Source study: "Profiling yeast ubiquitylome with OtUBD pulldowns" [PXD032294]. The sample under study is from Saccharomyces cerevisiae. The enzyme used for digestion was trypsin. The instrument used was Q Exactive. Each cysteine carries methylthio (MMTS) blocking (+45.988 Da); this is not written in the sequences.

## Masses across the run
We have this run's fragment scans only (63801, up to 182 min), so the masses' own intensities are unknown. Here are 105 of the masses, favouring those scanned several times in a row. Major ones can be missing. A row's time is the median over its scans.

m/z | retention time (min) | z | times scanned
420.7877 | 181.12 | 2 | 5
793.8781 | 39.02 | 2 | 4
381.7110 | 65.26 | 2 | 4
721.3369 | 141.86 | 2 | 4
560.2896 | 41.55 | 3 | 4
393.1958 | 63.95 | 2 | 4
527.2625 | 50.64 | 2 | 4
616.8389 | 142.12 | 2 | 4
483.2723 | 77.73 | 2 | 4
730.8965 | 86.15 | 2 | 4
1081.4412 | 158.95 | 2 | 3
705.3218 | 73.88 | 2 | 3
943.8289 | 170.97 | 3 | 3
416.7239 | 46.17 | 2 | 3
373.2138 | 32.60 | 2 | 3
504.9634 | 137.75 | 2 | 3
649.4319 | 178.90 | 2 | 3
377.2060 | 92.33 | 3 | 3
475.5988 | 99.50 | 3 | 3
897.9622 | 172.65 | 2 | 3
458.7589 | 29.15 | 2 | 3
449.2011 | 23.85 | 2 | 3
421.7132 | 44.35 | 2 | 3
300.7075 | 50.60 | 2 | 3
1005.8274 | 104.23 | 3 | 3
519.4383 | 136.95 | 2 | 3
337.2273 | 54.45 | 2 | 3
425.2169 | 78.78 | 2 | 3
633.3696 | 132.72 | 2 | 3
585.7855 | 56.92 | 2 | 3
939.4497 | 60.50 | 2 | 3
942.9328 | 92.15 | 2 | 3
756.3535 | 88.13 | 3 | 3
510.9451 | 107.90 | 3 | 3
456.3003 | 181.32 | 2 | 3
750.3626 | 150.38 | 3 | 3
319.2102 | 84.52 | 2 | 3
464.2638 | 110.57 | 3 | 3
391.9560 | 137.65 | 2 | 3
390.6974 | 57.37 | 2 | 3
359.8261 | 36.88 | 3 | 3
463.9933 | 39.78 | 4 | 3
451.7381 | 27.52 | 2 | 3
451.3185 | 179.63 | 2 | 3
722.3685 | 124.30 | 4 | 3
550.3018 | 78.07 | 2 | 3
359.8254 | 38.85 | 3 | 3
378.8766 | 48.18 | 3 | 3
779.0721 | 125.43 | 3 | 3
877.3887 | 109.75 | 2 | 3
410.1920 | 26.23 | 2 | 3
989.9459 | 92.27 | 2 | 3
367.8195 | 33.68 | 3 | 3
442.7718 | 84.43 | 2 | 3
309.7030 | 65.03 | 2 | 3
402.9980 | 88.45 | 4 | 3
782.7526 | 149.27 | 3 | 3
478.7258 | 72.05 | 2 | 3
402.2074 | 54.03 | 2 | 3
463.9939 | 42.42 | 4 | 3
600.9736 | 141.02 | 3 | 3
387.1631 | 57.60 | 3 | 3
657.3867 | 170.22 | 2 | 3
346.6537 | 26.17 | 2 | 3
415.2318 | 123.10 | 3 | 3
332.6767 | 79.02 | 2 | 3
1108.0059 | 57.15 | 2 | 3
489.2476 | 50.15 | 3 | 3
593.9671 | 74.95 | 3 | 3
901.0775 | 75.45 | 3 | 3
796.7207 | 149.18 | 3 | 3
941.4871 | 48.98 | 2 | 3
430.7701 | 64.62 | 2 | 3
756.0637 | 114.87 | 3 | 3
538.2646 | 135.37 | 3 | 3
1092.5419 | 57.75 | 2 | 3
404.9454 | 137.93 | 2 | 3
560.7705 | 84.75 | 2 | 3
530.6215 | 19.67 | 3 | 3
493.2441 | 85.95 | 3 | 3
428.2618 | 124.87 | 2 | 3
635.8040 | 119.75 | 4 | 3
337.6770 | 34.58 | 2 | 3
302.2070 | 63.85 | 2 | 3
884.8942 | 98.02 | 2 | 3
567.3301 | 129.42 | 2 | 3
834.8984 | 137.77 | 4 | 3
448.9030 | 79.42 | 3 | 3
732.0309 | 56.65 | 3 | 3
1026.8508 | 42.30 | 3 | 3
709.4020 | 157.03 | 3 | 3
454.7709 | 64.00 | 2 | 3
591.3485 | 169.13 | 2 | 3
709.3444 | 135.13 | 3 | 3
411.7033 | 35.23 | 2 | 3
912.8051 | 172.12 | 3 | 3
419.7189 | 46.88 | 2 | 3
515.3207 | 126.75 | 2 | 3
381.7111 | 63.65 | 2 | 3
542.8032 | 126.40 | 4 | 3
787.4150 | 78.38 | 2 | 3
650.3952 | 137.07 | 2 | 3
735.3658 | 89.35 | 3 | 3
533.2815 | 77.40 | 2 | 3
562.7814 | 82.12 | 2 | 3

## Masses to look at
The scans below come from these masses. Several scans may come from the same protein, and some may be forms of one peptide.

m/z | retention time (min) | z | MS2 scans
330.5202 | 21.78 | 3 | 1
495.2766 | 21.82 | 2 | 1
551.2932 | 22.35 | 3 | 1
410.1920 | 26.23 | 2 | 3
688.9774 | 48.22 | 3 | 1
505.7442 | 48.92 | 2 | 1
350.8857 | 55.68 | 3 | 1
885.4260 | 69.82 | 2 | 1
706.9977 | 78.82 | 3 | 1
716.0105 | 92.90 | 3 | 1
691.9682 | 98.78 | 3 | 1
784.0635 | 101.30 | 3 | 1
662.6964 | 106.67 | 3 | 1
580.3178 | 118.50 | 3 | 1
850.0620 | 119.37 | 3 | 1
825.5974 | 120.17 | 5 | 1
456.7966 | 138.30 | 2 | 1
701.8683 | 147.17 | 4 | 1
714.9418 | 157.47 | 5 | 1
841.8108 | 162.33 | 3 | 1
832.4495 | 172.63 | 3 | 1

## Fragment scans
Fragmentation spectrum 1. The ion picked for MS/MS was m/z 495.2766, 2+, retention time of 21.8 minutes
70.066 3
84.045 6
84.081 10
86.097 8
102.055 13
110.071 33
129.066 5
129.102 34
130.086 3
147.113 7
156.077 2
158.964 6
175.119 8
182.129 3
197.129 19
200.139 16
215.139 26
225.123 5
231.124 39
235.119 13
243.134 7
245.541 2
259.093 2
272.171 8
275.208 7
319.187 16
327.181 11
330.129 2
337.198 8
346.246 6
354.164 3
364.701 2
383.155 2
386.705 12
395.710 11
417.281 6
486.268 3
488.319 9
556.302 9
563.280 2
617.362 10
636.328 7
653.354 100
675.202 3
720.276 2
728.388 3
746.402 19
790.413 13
Best match: AKHPHLMR
How sure: probable, 95%
Fragment annotation: y1 = 175.119 | y4 = 556.302 | y5 = 653.354 | y5^2 = 327.181 | y6 = 790.413 | y6^2 = 395.710 | b2 = 200.139 | b3 = 337.198 | y5-NH3 = 636.328 | b2-H2O = 182.129 | b3-H2O = 319.187 | parent-H2O^2 = 486.268 | internal HP = 235.119 | imm P = 70.066 | imm K-NH3 = 84.081 | imm L/I = 86.097 | imm H = 110.071

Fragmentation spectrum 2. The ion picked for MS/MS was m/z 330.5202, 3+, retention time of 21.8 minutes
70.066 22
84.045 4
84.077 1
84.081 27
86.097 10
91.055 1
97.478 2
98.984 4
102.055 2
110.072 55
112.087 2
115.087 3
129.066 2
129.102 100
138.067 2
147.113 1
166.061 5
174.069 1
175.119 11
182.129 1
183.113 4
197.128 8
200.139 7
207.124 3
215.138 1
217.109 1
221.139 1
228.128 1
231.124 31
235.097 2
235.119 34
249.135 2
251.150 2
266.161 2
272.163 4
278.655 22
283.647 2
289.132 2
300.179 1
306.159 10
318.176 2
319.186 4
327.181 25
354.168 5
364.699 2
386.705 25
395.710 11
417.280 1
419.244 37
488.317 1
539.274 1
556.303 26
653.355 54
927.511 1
Same neutral mass as scan 1, at another charge and at about the same time. Recurring here: that scan's b2, y1, y4, y5, y5^2 and y6^2.
Best match: AKHPHLMR
How sure: confident, 99%
Fragment annotation: y1 = 175.119 | y2 = 306.159 | y3 = 419.244 | y4 = 556.303 | y4^2 = 278.655 | y5 = 653.355 | y5^2 = 327.181 | y6^2 = 395.710 | b2 = 200.139 | y2-NH3 = 289.132 | y4-NH3 = 539.274 | b2-H2O = 182.129 | b2-NH3 = 183.113 | b3-H2O = 319.186 | internal HP-CO = 207.124 | internal HP = 235.119 | internal HL = 251.150 | internal KH = 266.161 | imm P = 70.066 | imm K-NH3 = 84.081 | imm L/I = 86.097 | imm H = 110.072 | imm R-NH3 = 112.087

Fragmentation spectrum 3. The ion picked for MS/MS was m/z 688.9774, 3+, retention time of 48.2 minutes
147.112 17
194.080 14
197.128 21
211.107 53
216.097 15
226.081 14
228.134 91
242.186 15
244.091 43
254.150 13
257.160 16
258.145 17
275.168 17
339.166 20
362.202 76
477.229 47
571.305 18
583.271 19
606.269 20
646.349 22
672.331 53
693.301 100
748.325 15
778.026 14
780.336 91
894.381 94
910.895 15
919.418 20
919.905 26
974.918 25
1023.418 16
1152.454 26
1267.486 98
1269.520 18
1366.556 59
Best match: VQDDLKVDEENSSEDSQK
How sure: confident, 99%
Fragment annotation: y1 = 147.112 | y2 = 275.168 | y3 = 362.202 | y4 = 477.229 | y5 = 606.269 | y6 = 693.301 | y7 = 780.336 | y8 = 894.381 | y9 = 1023.418 | y10 = 1152.454 | y11 = 1267.486 | y12 = 1366.556 | b2 = 228.134 | y2-H2O = 257.160 | y2-NH3 = 258.145 | y17-NH3^2 = 974.918 | b2-NH3 = 211.107 | internal SQ = 216.097 | internal LK = 242.186 | internal QD = 244.091

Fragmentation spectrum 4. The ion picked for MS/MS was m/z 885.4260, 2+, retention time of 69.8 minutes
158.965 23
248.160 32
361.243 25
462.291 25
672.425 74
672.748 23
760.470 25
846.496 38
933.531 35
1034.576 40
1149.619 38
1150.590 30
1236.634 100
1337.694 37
Best match: GNSSSTSDTSSSPLTLTK
How sure: confident, 99%
Fragment annotation: y2 = 248.160 | y3 = 361.243 | y4 = 462.291 | y6 = 672.425 | y8 = 846.496 | y9 = 933.531 | y10 = 1034.576 | y11 = 1149.619 | y12 = 1236.634 | y13 = 1337.694

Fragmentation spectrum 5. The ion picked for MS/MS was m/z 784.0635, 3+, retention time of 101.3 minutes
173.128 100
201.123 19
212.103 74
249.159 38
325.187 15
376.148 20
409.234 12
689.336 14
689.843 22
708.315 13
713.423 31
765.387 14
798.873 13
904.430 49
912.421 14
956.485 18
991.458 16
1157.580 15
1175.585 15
Best match: KSVVAEVPYDSLASPVSENSGSK
How sure: probable, 90%
Fragment annotation: y7 = 708.315 | y9 = 904.430 | y10 = 991.458 | y14^2 = 689.336 | b7 = 713.423 | b11 = 1175.585 | b11-H2O = 1157.580 | internal PYD = 376.148 | y14^2 isotope = 689.843

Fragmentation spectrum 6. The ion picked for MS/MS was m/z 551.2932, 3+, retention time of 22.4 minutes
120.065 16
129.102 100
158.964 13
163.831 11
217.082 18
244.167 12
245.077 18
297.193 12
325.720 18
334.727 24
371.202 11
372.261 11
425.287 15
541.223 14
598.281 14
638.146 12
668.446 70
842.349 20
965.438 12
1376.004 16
Best match: DEAKPADDAAPAKKPK
How sure: probable, 90%
Fragment annotation: y2 = 244.167 | y3 = 372.261 | y6 = 668.446 | y6^2 = 334.727 | b2 = 245.077 | b8 = 842.349 | y1-H2O = 129.102 | a2 = 217.082 | internal AKP = 297.193 | internal PAKK = 425.287 | internal PADDAA = 541.223

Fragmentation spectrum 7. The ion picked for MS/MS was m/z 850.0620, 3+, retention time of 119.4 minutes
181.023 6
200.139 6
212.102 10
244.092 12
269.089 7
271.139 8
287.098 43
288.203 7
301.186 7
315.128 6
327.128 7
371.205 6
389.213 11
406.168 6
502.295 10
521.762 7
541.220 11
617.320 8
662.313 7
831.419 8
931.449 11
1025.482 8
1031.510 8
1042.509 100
Best match: DGNFPTFSNNANNLPNDVDIQNK
How sure: probable, 90%
Fragment annotation: y3 = 389.213 | y4 = 502.295 | y5 = 617.320 | y7 = 831.419 | y9 = 1042.509 | y9^2 = 521.762 | b3 = 287.098 | y3-H2O = 371.205 | y9-NH3 = 1025.482 | b3-H2O = 269.089 | internal PN = 212.102 | internal PND = 327.128 | internal PNDVD = 541.220

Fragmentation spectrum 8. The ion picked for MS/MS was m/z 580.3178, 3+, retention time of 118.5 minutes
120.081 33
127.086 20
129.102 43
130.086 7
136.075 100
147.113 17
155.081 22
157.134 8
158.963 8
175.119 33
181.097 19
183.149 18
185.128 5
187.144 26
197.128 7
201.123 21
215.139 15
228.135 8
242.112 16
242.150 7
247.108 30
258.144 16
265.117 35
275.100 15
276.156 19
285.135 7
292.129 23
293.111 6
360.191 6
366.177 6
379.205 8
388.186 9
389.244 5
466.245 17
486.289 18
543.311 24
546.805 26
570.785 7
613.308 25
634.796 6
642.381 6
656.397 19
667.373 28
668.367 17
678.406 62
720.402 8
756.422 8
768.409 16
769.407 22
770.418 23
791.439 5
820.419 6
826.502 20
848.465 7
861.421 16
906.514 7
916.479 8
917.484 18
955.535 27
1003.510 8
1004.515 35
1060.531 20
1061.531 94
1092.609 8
Best match: EYIAGIHEGLLGPIEK
How sure: confident, 99%
Fragment annotation: y1 = 147.113 | y2 = 276.156 | y3 = 389.244 | y4 = 486.289 | y5 = 543.311 | y6 = 656.397 | y8 = 826.502 | y9 = 955.535 | y10 = 1092.609 | y10^2 = 546.805 | y13^2 = 667.373 | b2 = 293.111 | y1-H2O = 129.102 | y1-NH3 = 130.086 | y2-H2O = 258.144 | b2-H2O = 275.100 | b3-H2O = 388.186 | a2 = 265.117 | internal IAG = 242.150 | internal AGIH = 379.205 | imm Y = 136.075

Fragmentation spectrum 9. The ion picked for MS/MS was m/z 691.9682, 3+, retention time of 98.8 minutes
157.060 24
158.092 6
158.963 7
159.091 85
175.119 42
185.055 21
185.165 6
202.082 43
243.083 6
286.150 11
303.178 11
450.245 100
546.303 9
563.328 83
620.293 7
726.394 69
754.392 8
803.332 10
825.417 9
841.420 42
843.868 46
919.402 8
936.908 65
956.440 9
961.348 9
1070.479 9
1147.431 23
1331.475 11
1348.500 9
Best match: SNWTERDDNDDYLFQR
How sure: confident, 99%
Fragment annotation: y1 = 175.119 | y2 = 303.178 | y3 = 450.245 | y4 = 563.328 | y5 = 726.394 | y6 = 841.420 | y7 = 956.440 | y8 = 1070.479 | y13^2 = 843.868 | y14^2 = 936.908 | b2 = 202.082 | b11 = 1348.500 | y1-NH3 = 158.092 | y2-NH3 = 286.150 | y4-NH3 = 546.303 | b2-NH3 = 185.055 | b11-NH3 = 1331.475 | imm W = 159.091

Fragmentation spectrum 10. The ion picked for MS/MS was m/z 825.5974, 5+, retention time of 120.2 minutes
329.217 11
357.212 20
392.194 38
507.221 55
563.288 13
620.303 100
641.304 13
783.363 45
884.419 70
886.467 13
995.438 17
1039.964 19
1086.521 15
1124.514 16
Best match: SVAVYSDPDKYSQHVTDADVSVPLHGTTAAQTYLDMNK
How sure: possible, 60%
Runners-up: something unlisted, possible, 40%
Fragment annotation: y3 = 392.194 | y4 = 507.221 | y5 = 620.303 | y6 = 783.363 | y7 = 884.419 | b4 = 357.212 | b19^2 = 1039.964 | y8-NH3 = 995.438 | b21-NH3^2 = 1124.514 | a4 = 329.217

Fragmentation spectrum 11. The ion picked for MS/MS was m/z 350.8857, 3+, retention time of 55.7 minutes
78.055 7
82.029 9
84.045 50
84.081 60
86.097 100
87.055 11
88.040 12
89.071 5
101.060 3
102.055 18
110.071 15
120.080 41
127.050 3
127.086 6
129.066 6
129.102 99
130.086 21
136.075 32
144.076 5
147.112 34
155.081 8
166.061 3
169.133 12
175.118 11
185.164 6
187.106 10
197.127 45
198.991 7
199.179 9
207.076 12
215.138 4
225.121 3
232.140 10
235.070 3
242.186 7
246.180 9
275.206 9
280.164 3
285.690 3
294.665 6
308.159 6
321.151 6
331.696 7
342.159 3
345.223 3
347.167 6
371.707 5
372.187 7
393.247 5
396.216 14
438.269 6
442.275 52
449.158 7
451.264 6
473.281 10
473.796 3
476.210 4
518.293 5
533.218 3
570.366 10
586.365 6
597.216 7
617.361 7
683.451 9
Best match: NGPVLKPGLR
How sure: confident, 99%
Fragment annotation: y1 = 175.118 | y3 = 345.223 | y4 = 442.275 | y5 = 570.366 | y5^2 = 285.690 | y6 = 683.451 | a1 = 87.055 | a2 = 144.076 | imm K-NH3 = 84.081 | imm L/I = 86.097

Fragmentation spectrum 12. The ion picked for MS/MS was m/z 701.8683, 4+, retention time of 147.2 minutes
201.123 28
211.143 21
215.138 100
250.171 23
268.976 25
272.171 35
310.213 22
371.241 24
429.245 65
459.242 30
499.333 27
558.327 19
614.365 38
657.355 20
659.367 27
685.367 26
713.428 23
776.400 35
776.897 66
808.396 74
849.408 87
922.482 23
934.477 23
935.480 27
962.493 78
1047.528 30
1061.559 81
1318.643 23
Best match: (-17.03)-QILSHATDLVKPLAEESM(+15.99)EVDKVPR
How sure: probable, 90%
Fragment annotation: y2 = 272.171 | y3 = 371.241 | y4 = 499.333 | y4^2 = 250.171 | y5 = 614.365 | y6 = 713.428 | y14^2 = 808.396 | b8 = 849.408 | b9 = 962.493 | b10 = 1061.559 | y14-CH4SO^2 = 776.400 | a3 = 310.213 | parent^3 = 935.480 | internal LS = 201.123 | internal PL = 211.143

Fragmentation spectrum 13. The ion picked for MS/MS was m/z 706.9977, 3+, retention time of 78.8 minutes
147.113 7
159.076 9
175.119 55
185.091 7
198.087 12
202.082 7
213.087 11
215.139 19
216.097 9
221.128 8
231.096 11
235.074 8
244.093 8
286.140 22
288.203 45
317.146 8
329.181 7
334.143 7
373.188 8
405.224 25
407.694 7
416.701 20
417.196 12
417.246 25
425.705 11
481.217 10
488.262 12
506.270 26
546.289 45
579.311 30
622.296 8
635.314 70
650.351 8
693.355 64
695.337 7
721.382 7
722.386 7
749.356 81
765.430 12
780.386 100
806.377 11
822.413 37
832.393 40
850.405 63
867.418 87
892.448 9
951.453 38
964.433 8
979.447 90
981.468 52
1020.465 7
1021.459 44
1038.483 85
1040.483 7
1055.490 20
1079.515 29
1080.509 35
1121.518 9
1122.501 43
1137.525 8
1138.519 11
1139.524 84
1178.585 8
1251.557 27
Best match: unidentified

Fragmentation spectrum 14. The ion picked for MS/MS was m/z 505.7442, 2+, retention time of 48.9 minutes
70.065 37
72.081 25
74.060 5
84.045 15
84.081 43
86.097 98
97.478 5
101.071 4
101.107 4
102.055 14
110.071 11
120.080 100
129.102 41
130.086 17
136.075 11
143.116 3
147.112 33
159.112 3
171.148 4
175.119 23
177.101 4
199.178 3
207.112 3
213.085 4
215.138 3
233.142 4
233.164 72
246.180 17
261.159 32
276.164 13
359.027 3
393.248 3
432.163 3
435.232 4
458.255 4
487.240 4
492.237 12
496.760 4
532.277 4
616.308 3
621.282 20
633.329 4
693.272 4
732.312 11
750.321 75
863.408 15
Best match: FLEESETR
How sure: confident, 99%
Fragment annotation: y1 = 175.119 | y2 = 276.164 | y4 = 492.237 | y5 = 621.282 | y6 = 750.321 | y7 = 863.408 | b2 = 261.159 | y6-H2O = 732.312 | a2 = 233.164 | imm T = 74.060 | imm E-H2O = 84.045 | imm L/I = 86.097 | imm E = 102.055 | imm F = 120.080

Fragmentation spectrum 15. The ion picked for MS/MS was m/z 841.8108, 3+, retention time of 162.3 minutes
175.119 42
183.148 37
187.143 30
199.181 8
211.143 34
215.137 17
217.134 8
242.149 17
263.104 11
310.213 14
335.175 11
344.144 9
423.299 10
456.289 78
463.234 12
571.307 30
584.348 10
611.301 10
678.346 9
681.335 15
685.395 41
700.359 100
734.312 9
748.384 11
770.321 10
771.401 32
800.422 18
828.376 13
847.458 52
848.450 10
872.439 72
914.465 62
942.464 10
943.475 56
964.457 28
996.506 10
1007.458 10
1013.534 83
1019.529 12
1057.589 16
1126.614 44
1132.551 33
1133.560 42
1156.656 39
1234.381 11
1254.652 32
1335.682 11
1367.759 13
Best match: YLKDEVVPIVIQIVNDTQPAIR
How sure: confident, 99%
Fragment annotation: y1 = 175.119 | y4 = 456.289 | y5 = 584.348 | y6 = 685.395 | y7 = 800.422 | y8 = 914.465 | y9 = 1013.534 | y10 = 1126.614 | y12 = 1367.759 | b6 = 748.384 | b7 = 847.458 | b9 = 1057.589 | b10 = 1156.656 | y9-NH3 = 996.506 | internal PI-CO = 183.148 | internal PI = 211.143 | internal IQ = 242.149 | internal VPI = 310.213 | internal DEV = 344.144

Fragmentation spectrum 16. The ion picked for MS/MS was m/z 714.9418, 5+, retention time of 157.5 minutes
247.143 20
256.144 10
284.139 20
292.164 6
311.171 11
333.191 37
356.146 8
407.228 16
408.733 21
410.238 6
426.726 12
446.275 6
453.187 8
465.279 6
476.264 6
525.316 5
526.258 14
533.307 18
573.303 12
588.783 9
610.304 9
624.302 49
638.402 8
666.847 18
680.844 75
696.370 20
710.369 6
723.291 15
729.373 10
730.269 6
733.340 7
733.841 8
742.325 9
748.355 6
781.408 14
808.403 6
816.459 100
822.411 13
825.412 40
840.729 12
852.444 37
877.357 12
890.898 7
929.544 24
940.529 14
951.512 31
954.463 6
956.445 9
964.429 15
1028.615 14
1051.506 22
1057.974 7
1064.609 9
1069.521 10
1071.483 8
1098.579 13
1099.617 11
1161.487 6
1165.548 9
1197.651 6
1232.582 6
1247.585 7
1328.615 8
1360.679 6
Best match: KYSNDDTRPVALPWFWEHYNPEEYSIWK
How sure: confident, 99%
Fragment annotation: y2 = 333.191 | y3 = 446.275 | y4 = 533.307 | y5 = 696.370 | y6 = 825.412 | y8 = 1051.506 | y8^2 = 526.258 | y9 = 1165.548 | y10 = 1328.615 | y11^2 = 733.340 | y13^2 = 890.898 | y14^2 = 964.429 | b2 = 292.164 | b6 = 723.291 | b10^2 = 588.783 | b11^2 = 624.302 | b12 = 1360.679 | b12^2 = 680.844 | b13^2 = 729.373 | b14^2 = 822.411 | b18^3 = 748.355 | b20^3 = 840.729 | internal PW-CO = 256.144 | internal PW = 284.139 | internal PEE = 356.146 | internal WEH = 453.187 | y11^2 isotope = 733.841

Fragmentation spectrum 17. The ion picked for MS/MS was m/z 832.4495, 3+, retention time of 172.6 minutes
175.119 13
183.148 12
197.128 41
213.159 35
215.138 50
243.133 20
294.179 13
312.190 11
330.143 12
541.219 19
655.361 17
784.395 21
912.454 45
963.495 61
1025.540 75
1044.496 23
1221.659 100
Best match: VLLQM(+15.99)TNFPLTPVLQEFFSVR
How sure: probable, 90%
Fragment annotation: y1 = 175.119 | y5 = 655.361 | y6 = 784.395 | y7 = 912.454 | y8 = 1025.540 | y10 = 1221.659 | b2 = 213.159 | b8 = 963.495 | internal PV = 197.128 | internal LT = 215.138 | internal PLT-H2O = 294.179 | internal PLT = 312.190

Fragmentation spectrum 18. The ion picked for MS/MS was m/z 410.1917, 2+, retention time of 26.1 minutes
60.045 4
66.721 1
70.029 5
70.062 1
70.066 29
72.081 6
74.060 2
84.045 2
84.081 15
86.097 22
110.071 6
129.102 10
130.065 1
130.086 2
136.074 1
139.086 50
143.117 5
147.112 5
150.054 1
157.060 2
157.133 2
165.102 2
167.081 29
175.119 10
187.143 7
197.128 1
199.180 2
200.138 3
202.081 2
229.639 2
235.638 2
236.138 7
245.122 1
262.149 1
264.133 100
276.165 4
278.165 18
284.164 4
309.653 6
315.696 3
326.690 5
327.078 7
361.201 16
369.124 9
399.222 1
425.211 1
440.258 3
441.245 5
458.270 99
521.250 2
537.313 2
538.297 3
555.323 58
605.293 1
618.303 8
Best match: SNPMNTR
How sure: probable, 90%
Fragment annotation: y1 = 175.119 | y2 = 276.165 | y4 = 521.250 | y5 = 618.303 | y5^2 = 309.653 | b2 = 202.081 | a1 = 60.045 | imm P = 70.066 | imm T = 74.060

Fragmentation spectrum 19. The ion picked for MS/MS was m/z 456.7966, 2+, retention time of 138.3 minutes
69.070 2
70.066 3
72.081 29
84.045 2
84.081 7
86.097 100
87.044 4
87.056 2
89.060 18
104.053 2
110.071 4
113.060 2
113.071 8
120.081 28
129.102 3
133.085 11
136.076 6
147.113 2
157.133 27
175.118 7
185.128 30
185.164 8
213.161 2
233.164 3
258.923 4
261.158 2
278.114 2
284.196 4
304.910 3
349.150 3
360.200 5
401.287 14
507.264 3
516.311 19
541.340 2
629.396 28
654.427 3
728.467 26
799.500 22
Best match: IAVLDILR
How sure: confident, 99%
Fragment annotation: y1 = 175.118 | y3 = 401.287 | y4 = 516.311 | y5 = 629.396 | y6 = 728.467 | y7 = 799.500 | b2 = 185.128 | b3 = 284.196 | a2 = 157.133 | internal VL-CO = 185.164 | internal VL = 213.161 | imm V = 72.081 | imm L/I = 86.097

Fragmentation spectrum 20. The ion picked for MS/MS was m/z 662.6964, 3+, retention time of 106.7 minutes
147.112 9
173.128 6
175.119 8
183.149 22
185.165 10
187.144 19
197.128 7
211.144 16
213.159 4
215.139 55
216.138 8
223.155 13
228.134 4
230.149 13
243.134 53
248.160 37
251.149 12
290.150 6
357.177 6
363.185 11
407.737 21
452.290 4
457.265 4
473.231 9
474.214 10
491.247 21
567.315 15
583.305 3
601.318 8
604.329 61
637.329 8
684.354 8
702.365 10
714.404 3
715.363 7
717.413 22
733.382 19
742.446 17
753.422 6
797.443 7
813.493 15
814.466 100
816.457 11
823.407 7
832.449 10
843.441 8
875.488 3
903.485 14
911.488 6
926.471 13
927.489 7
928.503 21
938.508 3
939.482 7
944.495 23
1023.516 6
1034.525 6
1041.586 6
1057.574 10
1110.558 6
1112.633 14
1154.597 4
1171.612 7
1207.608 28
Best match: none found

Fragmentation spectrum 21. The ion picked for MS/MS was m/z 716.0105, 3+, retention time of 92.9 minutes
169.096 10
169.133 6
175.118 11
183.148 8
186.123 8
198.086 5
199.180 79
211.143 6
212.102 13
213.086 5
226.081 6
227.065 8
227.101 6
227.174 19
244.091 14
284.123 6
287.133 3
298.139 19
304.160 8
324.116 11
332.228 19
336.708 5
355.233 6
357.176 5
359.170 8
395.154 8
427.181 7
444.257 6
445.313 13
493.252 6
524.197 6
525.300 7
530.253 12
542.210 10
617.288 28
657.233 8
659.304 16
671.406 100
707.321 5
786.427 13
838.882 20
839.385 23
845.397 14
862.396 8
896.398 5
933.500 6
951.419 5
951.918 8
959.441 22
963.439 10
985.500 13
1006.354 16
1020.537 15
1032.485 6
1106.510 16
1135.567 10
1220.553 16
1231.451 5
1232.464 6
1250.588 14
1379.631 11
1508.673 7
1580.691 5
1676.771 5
Best match: IIQDPAEEDDSFDPEIGKK
How sure: confident, 99%
Fragment annotation: y3 = 332.228 | y4 = 445.313 | y6 = 671.406 | y7 = 786.427 | y8 = 933.500 | y9 = 1020.537 | y10 = 1135.567 | y11 = 1250.588 | y12 = 1379.631 | y13 = 1508.673 | y15 = 1676.771 | y15^2 = 838.882 | y16^2 = 896.398 | b2 = 227.174 | b3 = 355.233 | y11-NH3^2 = 617.288 | y17-H2O^2 = 951.419 | y17-NH3^2 = 951.918 | a2 = 199.180 | internal PA = 169.096 | internal GK = 186.123 | internal DP = 213.086 | internal PE = 227.101 | internal QD = 244.091 | internal DPA = 284.123 | internal PAE = 298.139 | internal IQD = 357.176 | internal PAEE = 427.181 | internal PEIGK = 525.300 | internal PAEED = 542.210 | internal PAEEDD = 657.233 | y15^2 isotope = 839.385

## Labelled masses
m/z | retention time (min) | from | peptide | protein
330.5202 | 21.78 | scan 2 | AKHPHLMR | TEF4
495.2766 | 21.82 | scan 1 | AKHPHLMR | TEF4
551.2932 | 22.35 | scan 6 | DEAKPADDAAPAKKPK | TEF4
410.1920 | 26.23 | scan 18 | SNPMNTR | YGL140C
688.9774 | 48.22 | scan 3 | VQDDLKVDEENSSEDSQK | TIM54
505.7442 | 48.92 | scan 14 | FLEESETR | ASI2
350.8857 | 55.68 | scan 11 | NGPVLKPGLR | DUR1,2
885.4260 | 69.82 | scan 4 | GNSSSTSDTSSSPLTLTK | YGL140C
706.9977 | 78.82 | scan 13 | not assigned | -
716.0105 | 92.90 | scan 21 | IIQDPAEEDDSFDPEIGKK | TIM54
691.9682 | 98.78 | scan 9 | SNWTERDDNDDYLFQR | ASI2
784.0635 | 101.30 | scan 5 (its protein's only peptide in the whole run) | KSVVAEVPYDSLASPVSENSGSK | TFC6 (rests on one peptide)
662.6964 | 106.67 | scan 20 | not assigned | -
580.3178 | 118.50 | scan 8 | EYIAGIHEGLLGPIEK | TIM54
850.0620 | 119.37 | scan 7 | DGNFPTFSNNANNLPNDVDIQNK | YGL140C
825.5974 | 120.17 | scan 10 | SVAVYSDPDKYSQHVTDADVSVPLHGTTAAQTYLDMNK (uncertain) | DUR1,2, if the peptide is right
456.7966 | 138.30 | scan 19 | IAVLDILR | YBP2
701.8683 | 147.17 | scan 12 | (-17.03)-QILSHATDLVKPLAEESM(+15.99)EVDKVPR | TIM54
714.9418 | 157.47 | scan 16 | KYSNDDTRPVALPWFWEHYNPEEYSIWK | TEF4
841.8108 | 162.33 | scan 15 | YLKDEVVPIVIQIVNDTQPAIR | STU2
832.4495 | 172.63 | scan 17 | VLLQM(+15.99)TNFPLTPVLQEFFSVR | KAP122

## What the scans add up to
- Scans 1, 2, 6 and 16: 3 peptides of Elongation factor 1-gamma 2 (TEF4, P36008). These scans cover residues 180-187, 237-252 and 271-298 of its 412 residues.
- Scans 3, 8, 12 and 21: 4 peptides of Mitochondrial import inner membrane translocase subunit TIM54 (TIM54, P47045). These scans cover residues 61-85, 183-201, 250-265 and 311-328 of its 478 residues.
- Scans 4, 7 and 18: 3 peptides of Uncharacterized membrane protein YGL140C (YGL140C, P53120). These scans cover residues 394-416, 577-594 and 1080-1086 of its 1219 residues.
- Scans 9 and 14: 2 peptides of Protein ASI2 (ASI2, P53895). These scans cover residues 10-33 of its 289 residues.